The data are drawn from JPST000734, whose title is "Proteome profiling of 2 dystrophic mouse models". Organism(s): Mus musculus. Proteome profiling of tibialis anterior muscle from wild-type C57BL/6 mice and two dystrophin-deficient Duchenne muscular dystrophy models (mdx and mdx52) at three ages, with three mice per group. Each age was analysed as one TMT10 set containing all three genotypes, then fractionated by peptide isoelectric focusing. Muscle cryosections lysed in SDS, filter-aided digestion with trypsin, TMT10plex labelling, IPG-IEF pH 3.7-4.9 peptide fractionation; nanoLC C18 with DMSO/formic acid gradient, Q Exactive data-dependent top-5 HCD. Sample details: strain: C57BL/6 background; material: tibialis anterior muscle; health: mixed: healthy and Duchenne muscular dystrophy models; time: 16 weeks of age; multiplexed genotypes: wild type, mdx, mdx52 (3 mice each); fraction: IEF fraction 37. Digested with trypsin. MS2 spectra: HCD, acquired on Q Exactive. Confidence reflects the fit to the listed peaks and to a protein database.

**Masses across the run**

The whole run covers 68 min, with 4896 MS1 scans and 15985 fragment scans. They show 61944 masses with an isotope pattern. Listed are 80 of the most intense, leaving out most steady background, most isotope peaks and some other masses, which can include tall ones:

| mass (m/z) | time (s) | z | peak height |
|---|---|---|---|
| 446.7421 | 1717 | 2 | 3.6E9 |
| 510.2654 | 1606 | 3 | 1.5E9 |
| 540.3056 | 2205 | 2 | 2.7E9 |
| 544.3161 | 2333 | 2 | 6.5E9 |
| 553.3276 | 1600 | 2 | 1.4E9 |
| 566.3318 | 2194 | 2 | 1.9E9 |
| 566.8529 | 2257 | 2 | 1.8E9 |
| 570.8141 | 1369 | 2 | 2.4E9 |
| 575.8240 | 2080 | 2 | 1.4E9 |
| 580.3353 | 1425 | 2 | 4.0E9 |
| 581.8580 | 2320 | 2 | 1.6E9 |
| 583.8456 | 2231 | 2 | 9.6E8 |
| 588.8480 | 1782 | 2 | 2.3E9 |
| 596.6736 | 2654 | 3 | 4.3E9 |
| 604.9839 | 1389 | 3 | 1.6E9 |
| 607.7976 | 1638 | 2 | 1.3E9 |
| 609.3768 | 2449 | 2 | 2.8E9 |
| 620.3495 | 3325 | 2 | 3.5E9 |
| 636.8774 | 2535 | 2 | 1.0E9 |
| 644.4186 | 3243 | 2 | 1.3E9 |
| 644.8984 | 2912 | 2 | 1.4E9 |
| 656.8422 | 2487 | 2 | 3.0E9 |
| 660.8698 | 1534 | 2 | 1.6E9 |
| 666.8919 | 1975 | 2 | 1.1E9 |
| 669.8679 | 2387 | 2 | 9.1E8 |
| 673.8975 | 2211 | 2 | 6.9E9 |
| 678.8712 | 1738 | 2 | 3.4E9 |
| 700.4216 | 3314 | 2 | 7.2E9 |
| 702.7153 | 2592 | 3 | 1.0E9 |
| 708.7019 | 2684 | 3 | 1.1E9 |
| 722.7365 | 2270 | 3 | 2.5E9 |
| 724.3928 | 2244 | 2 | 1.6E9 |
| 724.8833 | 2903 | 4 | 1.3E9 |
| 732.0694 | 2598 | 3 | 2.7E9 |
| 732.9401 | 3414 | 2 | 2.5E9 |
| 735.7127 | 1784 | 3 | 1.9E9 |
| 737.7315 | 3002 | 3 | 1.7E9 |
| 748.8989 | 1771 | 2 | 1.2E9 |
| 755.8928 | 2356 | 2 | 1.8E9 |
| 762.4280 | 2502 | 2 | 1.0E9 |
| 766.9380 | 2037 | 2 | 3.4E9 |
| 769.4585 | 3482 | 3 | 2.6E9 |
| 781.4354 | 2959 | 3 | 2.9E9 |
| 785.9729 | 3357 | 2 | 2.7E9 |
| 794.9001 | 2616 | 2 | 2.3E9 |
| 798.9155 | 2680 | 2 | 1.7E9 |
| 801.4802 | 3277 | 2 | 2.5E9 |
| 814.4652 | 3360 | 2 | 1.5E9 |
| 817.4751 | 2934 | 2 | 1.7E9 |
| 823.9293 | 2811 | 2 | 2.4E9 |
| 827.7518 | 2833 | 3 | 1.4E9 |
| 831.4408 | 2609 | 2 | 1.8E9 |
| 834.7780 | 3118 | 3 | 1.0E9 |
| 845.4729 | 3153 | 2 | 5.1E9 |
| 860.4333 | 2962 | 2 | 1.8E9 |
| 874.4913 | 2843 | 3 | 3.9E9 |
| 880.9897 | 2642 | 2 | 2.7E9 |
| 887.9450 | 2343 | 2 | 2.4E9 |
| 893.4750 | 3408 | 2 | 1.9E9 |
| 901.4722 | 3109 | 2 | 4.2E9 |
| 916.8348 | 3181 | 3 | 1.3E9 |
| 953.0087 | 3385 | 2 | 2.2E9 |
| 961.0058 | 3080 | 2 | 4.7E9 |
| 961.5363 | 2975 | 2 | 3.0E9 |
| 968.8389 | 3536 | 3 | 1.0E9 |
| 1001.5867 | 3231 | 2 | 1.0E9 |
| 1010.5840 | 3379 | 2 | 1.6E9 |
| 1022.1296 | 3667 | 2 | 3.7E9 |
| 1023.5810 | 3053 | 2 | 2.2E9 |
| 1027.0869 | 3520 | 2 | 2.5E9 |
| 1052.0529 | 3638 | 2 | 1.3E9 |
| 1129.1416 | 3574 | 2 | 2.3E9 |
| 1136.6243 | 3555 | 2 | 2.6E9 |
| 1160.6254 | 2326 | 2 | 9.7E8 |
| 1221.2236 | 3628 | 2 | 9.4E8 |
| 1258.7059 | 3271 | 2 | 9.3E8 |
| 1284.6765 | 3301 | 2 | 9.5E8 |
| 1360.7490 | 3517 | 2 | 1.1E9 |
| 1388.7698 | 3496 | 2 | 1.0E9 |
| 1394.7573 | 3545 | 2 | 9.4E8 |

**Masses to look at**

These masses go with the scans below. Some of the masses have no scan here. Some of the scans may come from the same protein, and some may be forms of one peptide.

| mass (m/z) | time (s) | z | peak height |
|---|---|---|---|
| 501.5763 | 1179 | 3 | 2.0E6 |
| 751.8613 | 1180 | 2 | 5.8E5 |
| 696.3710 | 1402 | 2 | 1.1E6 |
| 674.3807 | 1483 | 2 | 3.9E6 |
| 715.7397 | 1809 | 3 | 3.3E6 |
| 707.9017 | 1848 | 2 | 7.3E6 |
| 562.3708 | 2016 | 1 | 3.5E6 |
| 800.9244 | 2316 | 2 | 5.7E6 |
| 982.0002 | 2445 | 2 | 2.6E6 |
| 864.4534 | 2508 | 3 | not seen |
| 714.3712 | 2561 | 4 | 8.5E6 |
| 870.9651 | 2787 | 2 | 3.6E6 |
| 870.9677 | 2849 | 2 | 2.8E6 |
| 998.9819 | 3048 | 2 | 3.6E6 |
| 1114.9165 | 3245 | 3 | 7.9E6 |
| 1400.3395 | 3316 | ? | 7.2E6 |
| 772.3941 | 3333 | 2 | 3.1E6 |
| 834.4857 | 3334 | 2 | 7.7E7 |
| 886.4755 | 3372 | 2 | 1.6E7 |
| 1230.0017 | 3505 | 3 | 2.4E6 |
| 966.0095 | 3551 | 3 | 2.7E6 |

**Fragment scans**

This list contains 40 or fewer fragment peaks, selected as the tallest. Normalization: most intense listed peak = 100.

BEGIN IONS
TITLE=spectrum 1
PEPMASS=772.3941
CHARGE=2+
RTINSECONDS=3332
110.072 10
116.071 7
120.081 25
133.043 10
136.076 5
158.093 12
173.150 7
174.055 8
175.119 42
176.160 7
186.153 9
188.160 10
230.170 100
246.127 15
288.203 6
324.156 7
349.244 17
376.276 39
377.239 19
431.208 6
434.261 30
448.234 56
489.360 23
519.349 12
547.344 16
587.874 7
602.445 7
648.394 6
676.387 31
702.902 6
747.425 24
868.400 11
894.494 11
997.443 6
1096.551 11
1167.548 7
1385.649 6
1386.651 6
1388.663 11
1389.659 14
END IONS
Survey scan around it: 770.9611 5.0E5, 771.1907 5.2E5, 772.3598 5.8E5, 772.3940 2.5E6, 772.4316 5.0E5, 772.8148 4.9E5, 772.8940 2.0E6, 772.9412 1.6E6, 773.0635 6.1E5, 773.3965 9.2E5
Rank 1: [TMT6plex]-FGIEAFSDC[Carbamidomethyl]LR - 99%
Assignments: 120.081 (imm(F)) | 133.043 (imm(C(cam))) | 158.093 (y1-NH3) | 175.119 (y1) | 230.170 (intact tag) | 288.203 (y2) | 349.244 (a1) | 377.239 (b1) | 431.208 (y3-NH3) | 434.261 (b2) | 448.234 (y3) | 519.349 (a3) | 547.344 (b3) | 648.394 (a4) | 676.387 (b4) | 747.425 (b5) | 868.400 (y7) | 894.494 (b6) | 997.443 (y8) | 1096.551 (b8) | 1167.548 (y10)

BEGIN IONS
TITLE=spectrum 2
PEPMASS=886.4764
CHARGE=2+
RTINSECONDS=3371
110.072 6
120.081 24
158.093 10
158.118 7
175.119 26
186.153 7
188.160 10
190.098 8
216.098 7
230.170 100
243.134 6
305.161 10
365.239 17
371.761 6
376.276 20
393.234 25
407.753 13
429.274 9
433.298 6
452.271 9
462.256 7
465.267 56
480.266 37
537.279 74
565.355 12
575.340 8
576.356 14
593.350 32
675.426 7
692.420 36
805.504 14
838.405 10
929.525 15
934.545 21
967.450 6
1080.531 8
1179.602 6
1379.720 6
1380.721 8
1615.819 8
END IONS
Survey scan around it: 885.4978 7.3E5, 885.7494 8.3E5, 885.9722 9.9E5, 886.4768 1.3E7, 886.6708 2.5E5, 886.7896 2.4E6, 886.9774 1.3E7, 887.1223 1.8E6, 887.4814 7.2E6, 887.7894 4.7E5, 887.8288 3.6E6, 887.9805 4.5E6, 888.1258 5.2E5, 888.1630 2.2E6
Rank 1: [TMT6plex]-YSLVLEVSDSGAFR - 99%
Assignments: 120.081 (imm(F)) | 158.093 (y1-NH3) | 175.119 (y1) | 216.098 (int. SGA) | 230.170 (intact tag) | 243.134 (int. LE) | 305.161 (y2-NH3) | 365.239 (a1) | 393.234 (b1) | 452.271 (a2) | 462.256 (b2-H2O) | 480.266 (b2) | 537.279 (y5) | 565.355 (a3) | 575.340 (b3-H2O) | 593.350 (b3) | 692.420 (b4) | 805.504 (b5) | 838.405 (y8) | 934.545 (b6) | 967.450 (y9) | 1080.531 (y10) | 1179.602 (y11) | 1379.720 (b11) | 1380.721 (b11+i)

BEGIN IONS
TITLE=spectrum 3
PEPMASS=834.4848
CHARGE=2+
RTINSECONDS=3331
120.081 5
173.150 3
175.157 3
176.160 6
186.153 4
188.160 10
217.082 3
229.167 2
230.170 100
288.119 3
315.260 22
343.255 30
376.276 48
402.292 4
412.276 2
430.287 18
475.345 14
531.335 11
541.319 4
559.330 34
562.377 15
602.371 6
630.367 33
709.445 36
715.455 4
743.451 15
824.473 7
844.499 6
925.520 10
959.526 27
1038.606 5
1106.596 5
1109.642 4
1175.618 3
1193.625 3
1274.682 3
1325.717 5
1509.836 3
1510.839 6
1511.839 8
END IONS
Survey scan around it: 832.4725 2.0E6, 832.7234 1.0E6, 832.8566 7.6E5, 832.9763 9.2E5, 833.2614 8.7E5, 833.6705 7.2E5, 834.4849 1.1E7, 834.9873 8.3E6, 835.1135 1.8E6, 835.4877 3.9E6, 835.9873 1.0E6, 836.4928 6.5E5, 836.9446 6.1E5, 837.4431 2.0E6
Rank 1: [TMT6plex]-LSEALTDFSVK[TMT6plex] - 99%
Assignments: 120.081 (imm(F)) | 217.082 (int. SE) | 230.170 (intact tag) | 288.119 (int. SEA) | 315.260 (a1) | 343.255 (b1) | 376.276 (y1) | 402.292 (a2) | 412.276 (b2-H2O) | 430.287 (b2) | 475.345 (y2) | 531.335 (a3) | 541.319 (b3-H2O) | 559.330 (b3) | 562.377 (y3) | 602.371 (a4) | 630.367 (b4) | 709.445 (y4) | 715.455 (a5) | 743.451 (b5) | 824.473 (y5) | 844.499 (b6) | 925.520 (y6) | 959.526 (b7) | 1038.606 (y7) | 1106.596 (b8) | 1109.642 (y8) | 1175.618 (b9-H2O) | 1193.625 (b9) | 1274.682 (b10-H2O) | 1325.717 (y10)

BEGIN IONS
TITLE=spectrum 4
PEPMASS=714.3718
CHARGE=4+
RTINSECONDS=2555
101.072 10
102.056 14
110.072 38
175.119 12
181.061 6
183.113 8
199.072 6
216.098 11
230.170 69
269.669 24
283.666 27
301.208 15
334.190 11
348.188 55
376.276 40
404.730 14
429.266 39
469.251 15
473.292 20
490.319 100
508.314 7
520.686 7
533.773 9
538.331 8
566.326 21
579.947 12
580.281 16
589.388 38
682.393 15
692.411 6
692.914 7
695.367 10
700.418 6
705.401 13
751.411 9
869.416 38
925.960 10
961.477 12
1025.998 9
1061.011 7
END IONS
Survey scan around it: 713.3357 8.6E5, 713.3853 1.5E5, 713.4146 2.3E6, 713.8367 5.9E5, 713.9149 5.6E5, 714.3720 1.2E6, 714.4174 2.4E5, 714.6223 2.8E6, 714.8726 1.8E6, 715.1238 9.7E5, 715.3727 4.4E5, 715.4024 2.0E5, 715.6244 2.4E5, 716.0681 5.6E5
Rank 1: [TMT6plex]-AQHELEEAEERADIAESQVNK[TMT6plex] - 99%
Assignments: 101.072 (imm(Q)) | 102.056 (imm(E)) | 110.072 (imm(H)) | 216.098 (int. SQ) | 230.170 (intact tag) | 283.666 (b3(2+)) | 301.208 (b1) | 348.188 (b4(2+)) | 376.276 (y1) | 404.730 (b5(2+)) | 429.266 (b2) | 469.251 (b6(2+)) | 473.292 (y2-NH3) | 490.319 (y2) | 533.773 (b7(2+)) | 538.331 (a3) | 566.326 (b3) | 579.947 (b13(3+)) | 580.281 (b13(3+)+i) | 589.388 (y3) | 695.367 (b4) | 700.418 (y4-NH3) | 869.416 (b13(2+)) | 925.960 (b14(2+)) | 961.477 (b15(2+)) | 1025.998 (b16(2+)) | 1061.011 (b17-NH3(2+))

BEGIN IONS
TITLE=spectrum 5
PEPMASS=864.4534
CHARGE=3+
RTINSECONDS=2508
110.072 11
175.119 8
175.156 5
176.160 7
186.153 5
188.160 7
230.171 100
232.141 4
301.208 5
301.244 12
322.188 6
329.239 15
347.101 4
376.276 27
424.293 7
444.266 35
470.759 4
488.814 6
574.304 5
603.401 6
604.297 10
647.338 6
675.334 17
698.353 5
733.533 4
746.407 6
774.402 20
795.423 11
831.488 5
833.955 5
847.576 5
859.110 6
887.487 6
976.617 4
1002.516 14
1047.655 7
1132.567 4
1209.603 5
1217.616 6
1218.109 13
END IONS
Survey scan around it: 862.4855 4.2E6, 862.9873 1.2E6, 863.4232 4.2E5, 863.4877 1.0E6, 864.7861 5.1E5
Rank 1: [TMT6plex]-VDC[Carbamidomethyl]AVLDC[Carbamidomethyl]ED[Dehydrated]GVAENK[TMT6plex]K[TMT6plex] - 75%; else [TMT6plex]-VDC[Carbamidomethyl]AVLDC[Carbamidomethyl]E[Dehydrated]DGVAENK[TMT6plex]K[TMT6plex] - 10%
The site of the modification is ambiguous.
Assignments (best match): 230.171 (intact tag) | 301.244 (a1) | 329.239 (b1) | 347.101 (int. DC[Carbamidomethyl]A) | 376.276 (y1) | 424.293 (y3(2+)) | 444.266 (b2) | 488.814 (y4(2+)) | 604.297 (b3) | 647.338 (a4) | 675.334 (b4) | 733.533 (y2) | 746.407 (a5) | 774.402 (b5) | 795.423 (y10(2+)) | 847.576 (y3) | 887.487 (b6) | 976.617 (y4) | 1002.516 (b7) | 1047.655 (y5)

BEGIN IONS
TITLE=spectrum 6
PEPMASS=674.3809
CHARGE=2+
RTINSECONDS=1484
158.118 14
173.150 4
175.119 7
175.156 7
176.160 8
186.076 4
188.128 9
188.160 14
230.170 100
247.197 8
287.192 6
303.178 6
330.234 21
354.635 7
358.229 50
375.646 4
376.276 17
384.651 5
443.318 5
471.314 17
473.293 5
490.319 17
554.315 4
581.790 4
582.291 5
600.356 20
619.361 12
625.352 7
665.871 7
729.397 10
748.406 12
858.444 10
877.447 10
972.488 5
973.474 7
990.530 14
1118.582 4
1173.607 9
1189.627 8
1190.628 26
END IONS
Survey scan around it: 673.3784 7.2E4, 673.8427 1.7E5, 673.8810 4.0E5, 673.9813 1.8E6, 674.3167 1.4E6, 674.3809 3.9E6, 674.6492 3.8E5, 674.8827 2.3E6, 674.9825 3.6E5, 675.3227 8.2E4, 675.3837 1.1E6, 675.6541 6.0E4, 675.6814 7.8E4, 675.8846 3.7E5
Rank 1: [TMT6plex]-QLEEENK[TMT6plex] - 99%
Assignments: 230.170 (intact tag) | 330.234 (a1) | 358.229 (b1) | 376.276 (y1) | 443.318 (a2) | 471.314 (b2) | 473.293 (y2-NH3) | 490.319 (y2) | 600.356 (b3) | 619.361 (y3) | 665.871 (prec-NH3(2+)) | 729.397 (b4) | 748.406 (y4) | 858.444 (b5) | 877.447 (y5) | 972.488 (b6) | 990.530 (y6)

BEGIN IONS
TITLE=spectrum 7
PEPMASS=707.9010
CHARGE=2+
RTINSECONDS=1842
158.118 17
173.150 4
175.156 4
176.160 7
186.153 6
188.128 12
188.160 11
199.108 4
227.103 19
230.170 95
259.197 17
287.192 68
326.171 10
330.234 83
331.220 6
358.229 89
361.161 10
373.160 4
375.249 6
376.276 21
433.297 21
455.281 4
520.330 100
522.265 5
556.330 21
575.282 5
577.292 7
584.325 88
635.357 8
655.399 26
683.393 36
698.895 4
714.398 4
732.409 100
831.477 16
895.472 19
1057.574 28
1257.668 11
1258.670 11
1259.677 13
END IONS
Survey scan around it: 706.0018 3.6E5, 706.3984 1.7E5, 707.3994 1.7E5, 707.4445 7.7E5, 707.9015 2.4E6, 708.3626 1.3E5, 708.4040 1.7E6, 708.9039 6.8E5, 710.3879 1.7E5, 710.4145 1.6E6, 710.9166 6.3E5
Rank 1: [TMT6plex]-GAPEVPDSGK[TMT6plex] - 99%
Assignments: 199.108 (int. PE-CO) | 227.103 (int. PE) | 230.170 (intact tag) | 259.197 (a1) | 287.192 (b1) | 326.171 (int. PEV) | 330.234 (a2) | 358.229 (b2) | 376.276 (y1) | 433.297 (y2) | 455.281 (b3) | 520.330 (y3) | 556.330 (a4) | 584.325 (b4) | 635.357 (y4) | 655.399 (a5) | 683.393 (b5) | 698.895 (prec-H2O(2+)) | 714.398 (y5-H2O) | 732.409 (y5) | 831.477 (y6) | 895.472 (b7) | 1057.574 (y8)

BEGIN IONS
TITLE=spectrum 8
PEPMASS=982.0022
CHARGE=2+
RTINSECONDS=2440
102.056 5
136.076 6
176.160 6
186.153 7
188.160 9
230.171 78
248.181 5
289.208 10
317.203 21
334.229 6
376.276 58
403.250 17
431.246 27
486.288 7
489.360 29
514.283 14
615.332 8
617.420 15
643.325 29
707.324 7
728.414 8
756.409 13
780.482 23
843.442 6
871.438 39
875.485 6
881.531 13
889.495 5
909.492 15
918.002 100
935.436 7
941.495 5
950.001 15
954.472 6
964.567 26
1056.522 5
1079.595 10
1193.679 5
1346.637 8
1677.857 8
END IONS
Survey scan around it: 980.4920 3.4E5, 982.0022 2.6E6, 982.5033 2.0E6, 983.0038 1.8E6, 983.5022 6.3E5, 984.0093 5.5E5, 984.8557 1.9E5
Rank 1: [TMT6plex]-SNM[Oxidation]EIDM[Oxidation]TYQLK[TMT6plex] - 99%
Assignments: 102.056 (imm(E)) | 136.076 (imm(Y)) | 230.171 (intact tag) | 289.208 (a1) | 317.203 (b1) | 376.276 (y1) | 403.250 (a2) | 431.246 (b2) | 489.360 (y2) | 514.283 (b3-CH4SO) | 617.420 (y3) | 643.325 (b4-CH4SO) | 707.324 (b4) | 756.409 (b5-CH4SO) | 780.482 (y4) | 871.438 (b6-CH4SO) | 881.531 (y5) | 935.436 (b6) | 950.001 (prec-CH4SO(2+)) | 964.567 (y6-CH4SO) | 1079.595 (y7-CH4SO)

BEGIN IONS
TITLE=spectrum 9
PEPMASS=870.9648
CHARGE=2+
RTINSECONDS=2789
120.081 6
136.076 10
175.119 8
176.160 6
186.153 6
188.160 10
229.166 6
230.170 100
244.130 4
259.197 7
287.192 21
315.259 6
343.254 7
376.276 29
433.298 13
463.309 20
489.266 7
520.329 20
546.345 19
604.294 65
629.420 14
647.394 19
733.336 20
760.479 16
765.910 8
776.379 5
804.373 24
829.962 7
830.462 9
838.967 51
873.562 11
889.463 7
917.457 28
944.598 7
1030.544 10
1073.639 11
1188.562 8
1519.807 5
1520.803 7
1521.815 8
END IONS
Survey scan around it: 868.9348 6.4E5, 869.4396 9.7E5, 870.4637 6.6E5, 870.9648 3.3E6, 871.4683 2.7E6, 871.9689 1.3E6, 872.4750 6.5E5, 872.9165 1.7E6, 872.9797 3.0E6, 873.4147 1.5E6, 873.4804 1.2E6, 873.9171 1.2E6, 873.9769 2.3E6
Rank 1: [TMT6plex]-GW[Oxidation]DEALLTM[Oxidation]SK[TMT6plex] - 90%
Assignments: 230.170 (intact tag) | 259.197 (a1) | 287.192 (b1) | 376.276 (y1) | 463.309 (y2) | 489.266 (b2) | 546.345 (y3-CH4SO) | 604.294 (b3) | 647.394 (y4-CH4SO) | 733.336 (b4) | 760.479 (y5-CH4SO) | 776.379 (a5) | 804.373 (b5) | 838.967 (prec-CH4SO(2+)) | 873.562 (y6-CH4SO) | 889.463 (a6) | 917.457 (b6) | 944.598 (y7-CH4SO) | 1030.544 (b7) | 1073.639 (y8-CH4SO)

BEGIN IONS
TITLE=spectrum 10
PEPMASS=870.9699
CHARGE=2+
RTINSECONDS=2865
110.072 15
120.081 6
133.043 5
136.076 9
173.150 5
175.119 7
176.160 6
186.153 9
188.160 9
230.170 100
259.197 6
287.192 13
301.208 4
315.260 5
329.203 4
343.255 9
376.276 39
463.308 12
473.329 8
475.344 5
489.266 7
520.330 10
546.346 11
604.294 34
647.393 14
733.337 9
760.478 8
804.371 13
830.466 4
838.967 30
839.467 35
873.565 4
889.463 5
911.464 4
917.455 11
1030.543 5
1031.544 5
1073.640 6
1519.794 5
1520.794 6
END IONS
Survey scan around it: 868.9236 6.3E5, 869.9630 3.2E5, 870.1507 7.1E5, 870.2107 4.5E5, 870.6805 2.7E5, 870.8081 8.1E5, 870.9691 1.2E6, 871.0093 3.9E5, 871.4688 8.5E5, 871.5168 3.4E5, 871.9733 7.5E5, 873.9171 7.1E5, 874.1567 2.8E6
The same precursor as scan 9. Shared peaks include that scan's b2, b3, b4, b5, b6, b7, y1 and y2.
Rank 1: [TMT6plex]-GW[Oxidation]DEALLTM[Oxidation]SK[TMT6plex] - 90%
Assignments: 230.170 (intact tag) | 259.197 (a1) | 287.192 (b1) | 376.276 (y1) | 463.308 (y2) | 489.266 (b2) | 546.346 (y3-CH4SO) | 604.294 (b3) | 647.393 (y4-CH4SO) | 733.337 (b4) | 760.478 (y5-CH4SO) | 804.371 (b5) | 838.967 (prec-CH4SO(2+)) | 839.467 (prec-CH4SO(2+)+i) | 873.565 (y6-CH4SO) | 889.463 (a6) | 917.455 (b6) | 1030.543 (b7) | 1031.544 (b7+i) | 1073.640 (y8-CH4SO)

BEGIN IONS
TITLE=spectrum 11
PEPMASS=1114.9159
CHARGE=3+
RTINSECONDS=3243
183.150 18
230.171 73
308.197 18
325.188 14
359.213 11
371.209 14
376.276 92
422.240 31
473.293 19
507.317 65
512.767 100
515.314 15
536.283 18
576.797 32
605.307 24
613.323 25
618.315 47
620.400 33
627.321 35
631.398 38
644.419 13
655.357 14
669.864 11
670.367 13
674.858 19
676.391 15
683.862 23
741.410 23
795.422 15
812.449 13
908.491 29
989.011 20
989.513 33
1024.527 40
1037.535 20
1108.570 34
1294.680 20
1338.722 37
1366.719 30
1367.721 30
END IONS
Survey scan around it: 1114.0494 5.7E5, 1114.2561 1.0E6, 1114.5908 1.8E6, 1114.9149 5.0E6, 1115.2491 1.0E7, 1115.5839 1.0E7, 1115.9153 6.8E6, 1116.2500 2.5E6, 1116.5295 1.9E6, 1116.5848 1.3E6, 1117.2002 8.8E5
Rank 1: [TMT6plex]-ERPEAPDQTLPPLNNFSVAEC[Carbamidomethyl]QLMK[TMT6plex] - 99%
Assignments: 230.171 (intact tag) | 308.197 (int. LPP) | 325.188 (int. PLN) | 359.213 (b1) | 371.209 (b4(2+)) | 376.276 (y1) | 422.240 (int. PPLN) | 507.317 (y2) | 512.767 (b7(2+)) | 515.314 (b2) | 536.283 (int. PPLNN) | 576.797 (b8(2+)) | 618.315 (b9-H2O(2+)) | 620.400 (y3) | 627.321 (b9(2+)) | 674.858 (b10-H2O(2+)) | 683.862 (b10(2+)) | 741.410 (b4) | 795.422 (b5-NH3) | 812.449 (b5) | 908.491 (y5) | 989.011 (y15(2+)) | 989.513 (y15(2+)+i) | 1024.527 (b7) | 1037.535 (y6) | 1108.570 (y7) | 1294.680 (y9) | 1338.722 (a10) | 1366.719 (b10) | 1367.721 (b10+i)

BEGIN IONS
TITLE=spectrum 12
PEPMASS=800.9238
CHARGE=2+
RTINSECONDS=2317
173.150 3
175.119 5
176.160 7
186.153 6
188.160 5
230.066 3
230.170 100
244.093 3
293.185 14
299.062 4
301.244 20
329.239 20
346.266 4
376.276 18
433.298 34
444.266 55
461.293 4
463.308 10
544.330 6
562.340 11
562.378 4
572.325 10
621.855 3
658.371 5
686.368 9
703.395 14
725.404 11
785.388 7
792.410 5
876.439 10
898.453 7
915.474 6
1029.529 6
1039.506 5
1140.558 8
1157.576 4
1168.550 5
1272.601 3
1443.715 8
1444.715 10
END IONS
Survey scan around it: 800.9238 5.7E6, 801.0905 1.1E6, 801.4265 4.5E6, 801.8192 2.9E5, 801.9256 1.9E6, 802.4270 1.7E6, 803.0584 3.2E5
Rank 1: [TMT6plex]-VDQNW[Trp->Kynurenin]YEGK[TMT6plex] - 90%
Assignments: 230.170 (intact tag) | 244.093 (int. DQ) | 301.244 (a1) | 329.239 (b1) | 376.276 (y1) | 433.298 (y2) | 444.266 (b2) | 544.330 (a3) | 562.340 (y3) | 572.325 (b3) | 658.371 (a4) | 686.368 (b4) | 725.404 (y4) | 792.410 (prec-NH3(2+)) | 876.439 (b5) | 898.453 (y5-NH3) | 915.474 (y5) | 1029.529 (y6) | 1039.506 (b6) | 1140.558 (y7-NH3) | 1157.576 (y7) | 1168.550 (b7) | 1272.601 (y8)

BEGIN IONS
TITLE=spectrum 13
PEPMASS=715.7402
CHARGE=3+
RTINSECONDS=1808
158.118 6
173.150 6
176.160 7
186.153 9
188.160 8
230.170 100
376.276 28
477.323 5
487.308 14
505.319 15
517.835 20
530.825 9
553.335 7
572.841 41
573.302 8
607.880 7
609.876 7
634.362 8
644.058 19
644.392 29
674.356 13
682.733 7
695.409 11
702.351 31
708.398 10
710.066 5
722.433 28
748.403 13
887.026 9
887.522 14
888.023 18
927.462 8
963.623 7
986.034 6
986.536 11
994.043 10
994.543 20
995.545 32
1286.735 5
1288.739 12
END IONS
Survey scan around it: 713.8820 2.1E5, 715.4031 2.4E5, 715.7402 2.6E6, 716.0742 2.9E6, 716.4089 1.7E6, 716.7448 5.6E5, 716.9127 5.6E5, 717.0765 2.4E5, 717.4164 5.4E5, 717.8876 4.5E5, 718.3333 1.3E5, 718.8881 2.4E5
Rank 1: [TMT6plex]-DK[Succinyl]EPQLK[TMT6plex]NEEK[TMT6plex] - 90%
Assignments: 230.170 (intact tag) | 376.276 (y1) | 487.308 (y2-H2O) | 505.319 (y2) | 553.335 (y5(2+)) | 609.876 (y6(2+)) | 634.362 (y3) | 674.356 (a3) | 702.351 (b3) | 710.066 (prec-NH3(3+)) | 722.433 (y8(2+)) | 748.403 (y4) | 927.462 (b5)

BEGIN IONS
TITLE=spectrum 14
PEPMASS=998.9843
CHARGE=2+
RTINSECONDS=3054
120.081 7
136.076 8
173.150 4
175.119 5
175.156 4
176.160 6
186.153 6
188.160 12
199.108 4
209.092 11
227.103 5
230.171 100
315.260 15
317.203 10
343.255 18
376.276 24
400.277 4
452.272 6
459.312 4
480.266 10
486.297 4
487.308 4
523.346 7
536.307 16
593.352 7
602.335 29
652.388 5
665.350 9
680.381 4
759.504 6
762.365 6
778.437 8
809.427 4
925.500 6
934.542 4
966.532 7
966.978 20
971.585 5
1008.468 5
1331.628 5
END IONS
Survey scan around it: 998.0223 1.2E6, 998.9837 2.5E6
Rank 1: [TMT6plex]-LGSDC[Carbamidomethyl]M[Oxidation]YFLEC[Carbamidomethyl]K[TMT6plex] - 99%
Assignments: 120.081 (imm(F)) | 136.076 (imm(Y)) | 230.171 (intact tag) | 315.260 (a1) | 343.255 (b1) | 376.276 (y1) | 400.277 (b2) | 459.312 (a3) | 487.308 (b3) | 536.307 (y2) | 602.335 (b4) | 665.350 (y3) | 762.365 (b5) | 778.437 (y4) | 925.500 (y5) | 1008.468 (b7-CH4SO) | 1331.628 (y8-CH4SO)

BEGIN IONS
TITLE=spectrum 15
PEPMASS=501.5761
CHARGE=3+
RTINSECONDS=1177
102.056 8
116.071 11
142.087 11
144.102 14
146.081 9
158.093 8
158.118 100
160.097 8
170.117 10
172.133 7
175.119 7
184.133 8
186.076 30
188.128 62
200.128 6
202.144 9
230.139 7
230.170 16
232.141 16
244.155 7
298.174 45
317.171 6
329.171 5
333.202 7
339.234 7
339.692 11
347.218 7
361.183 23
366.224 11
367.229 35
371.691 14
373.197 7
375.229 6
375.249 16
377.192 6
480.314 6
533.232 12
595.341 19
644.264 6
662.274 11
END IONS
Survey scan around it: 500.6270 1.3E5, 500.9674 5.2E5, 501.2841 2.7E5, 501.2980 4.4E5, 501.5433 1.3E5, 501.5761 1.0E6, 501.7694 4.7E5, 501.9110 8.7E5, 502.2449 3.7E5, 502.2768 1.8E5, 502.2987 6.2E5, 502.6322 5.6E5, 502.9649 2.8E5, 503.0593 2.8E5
Rank 1: [TMT6plex]-HIDM[Oxidation]VEGDEGR - 99%
Assignments: 102.056 (imm(E)) | 158.093 (y1-NH3) | 175.119 (y1) | 230.170 (intact tag) | 232.141 (y2) | 298.174 (b3(2+)) | 339.234 (a1) | 361.183 (y3) | 367.229 (b1) | 371.691 (b4(2+)) | 480.314 (b2) | 533.232 (y5) | 595.341 (b3) | 644.264 (y6-H2O) | 662.274 (y6)

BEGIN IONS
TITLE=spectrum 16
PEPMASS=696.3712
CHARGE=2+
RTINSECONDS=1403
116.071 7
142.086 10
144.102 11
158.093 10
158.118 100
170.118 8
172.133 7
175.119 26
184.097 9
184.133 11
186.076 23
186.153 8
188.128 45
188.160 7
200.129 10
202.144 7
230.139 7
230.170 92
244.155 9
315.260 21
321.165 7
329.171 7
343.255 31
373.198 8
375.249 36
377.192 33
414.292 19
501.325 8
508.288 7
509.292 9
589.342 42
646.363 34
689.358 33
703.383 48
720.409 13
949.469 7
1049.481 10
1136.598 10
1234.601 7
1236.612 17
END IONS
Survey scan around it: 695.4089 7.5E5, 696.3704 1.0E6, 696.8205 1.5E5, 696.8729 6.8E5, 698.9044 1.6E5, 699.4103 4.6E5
Rank 1: [TMT6plex]-LASSDK[Succinyl]GQTR - 85%
Assignments: 158.093 (y1-NH3) | 175.119 (y1) | 230.170 (intact tag) | 315.260 (a1) | 343.255 (b1) | 414.292 (b2) | 501.325 (b3) | 689.358 (y5) | 703.383 (b5) | 1049.481 (y9)

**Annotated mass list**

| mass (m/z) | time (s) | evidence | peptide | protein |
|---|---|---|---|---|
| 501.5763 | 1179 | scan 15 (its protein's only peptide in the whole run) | [TMT6plex]-HIDM[Oxidation]VEGDEGR | Hk2 (rests on one peptide) |
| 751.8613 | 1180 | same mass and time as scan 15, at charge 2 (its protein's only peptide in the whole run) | [TMT6plex]-HIDM[Oxidation]VEGDEGR | Hk2 (rests on one peptide) |
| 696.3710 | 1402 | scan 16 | [TMT6plex]-LASSDK[Succinyl]GQTR | Trdn |
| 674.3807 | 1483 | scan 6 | [TMT6plex]-QLEEENK[TMT6plex] | Myh3 |
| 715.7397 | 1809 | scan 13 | [TMT6plex]-DK[Succinyl]EPQLK[TMT6plex]NEEK[TMT6plex] | Trdn |
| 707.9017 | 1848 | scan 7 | [TMT6plex]-GAPEVPDSGK[TMT6plex] | Trdn |
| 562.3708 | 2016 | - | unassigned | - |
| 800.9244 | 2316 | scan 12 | [TMT6plex]-VDQNW[Trp->Kynurenin]YEGK[TMT6plex] | Sorbs2 |
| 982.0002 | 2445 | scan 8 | [TMT6plex]-SNM[Oxidation]EIDM[Oxidation]TYQLK[TMT6plex] | Rock2 |
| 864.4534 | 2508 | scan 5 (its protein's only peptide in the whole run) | [TMT6plex]-VDC[Carbamidomethyl]AVLDC[Carbamidomethyl]ED[Dehydrated]GVAENK[TMT6plex]K[TMT6plex] (site uncertain) | Clybl (rests on one peptide) |
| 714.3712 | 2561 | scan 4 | [TMT6plex]-AQHELEEAEERADIAESQVNK[TMT6plex] | Myh3 |
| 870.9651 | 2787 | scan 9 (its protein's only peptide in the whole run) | [TMT6plex]-GW[Oxidation]DEALLTM[Oxidation]SK[TMT6plex] | Fkbp3 (rests on one peptide) |
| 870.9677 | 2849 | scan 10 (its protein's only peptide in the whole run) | [TMT6plex]-GW[Oxidation]DEALLTM[Oxidation]SK[TMT6plex] | Fkbp3 (rests on one peptide) |
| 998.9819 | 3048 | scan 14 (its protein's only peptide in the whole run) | [TMT6plex]-LGSDC[Carbamidomethyl]M[Oxidation]YFLEC[Carbamidomethyl]K[TMT6plex] | Rnf14 (rests on one peptide) |
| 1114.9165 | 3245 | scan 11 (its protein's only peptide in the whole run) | [TMT6plex]-ERPEAPDQTLPPLNNFSVAEC[Carbamidomethyl]QLMK[TMT6plex] | Akt2 (rests on one peptide) |
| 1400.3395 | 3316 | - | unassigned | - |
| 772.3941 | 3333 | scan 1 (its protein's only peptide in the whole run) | [TMT6plex]-FGIEAFSDC[Carbamidomethyl]LR | Bdh1 (rests on one peptide) |
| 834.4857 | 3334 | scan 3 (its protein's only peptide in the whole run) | [TMT6plex]-LSEALTDFSVK[TMT6plex] | Serping1 (rests on one peptide) |
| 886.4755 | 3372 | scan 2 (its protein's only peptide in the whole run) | [TMT6plex]-YSLVLEVSDSGAFR | Apmap (rests on one peptide) |
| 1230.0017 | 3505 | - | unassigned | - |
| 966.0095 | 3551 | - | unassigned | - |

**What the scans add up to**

- Scans 4 and 6: 2 peptides of Myosin-3 (Myh3, P13541). These scans cover residues 1319-1325 and 1900-1920 of its 1940 residues.
- Scans 7, 13 and 16: 3 peptides of Triadin (Trdn, E9Q9K5). These scans cover residues 482-492, 503-512 and 552-561 of its 693 residues.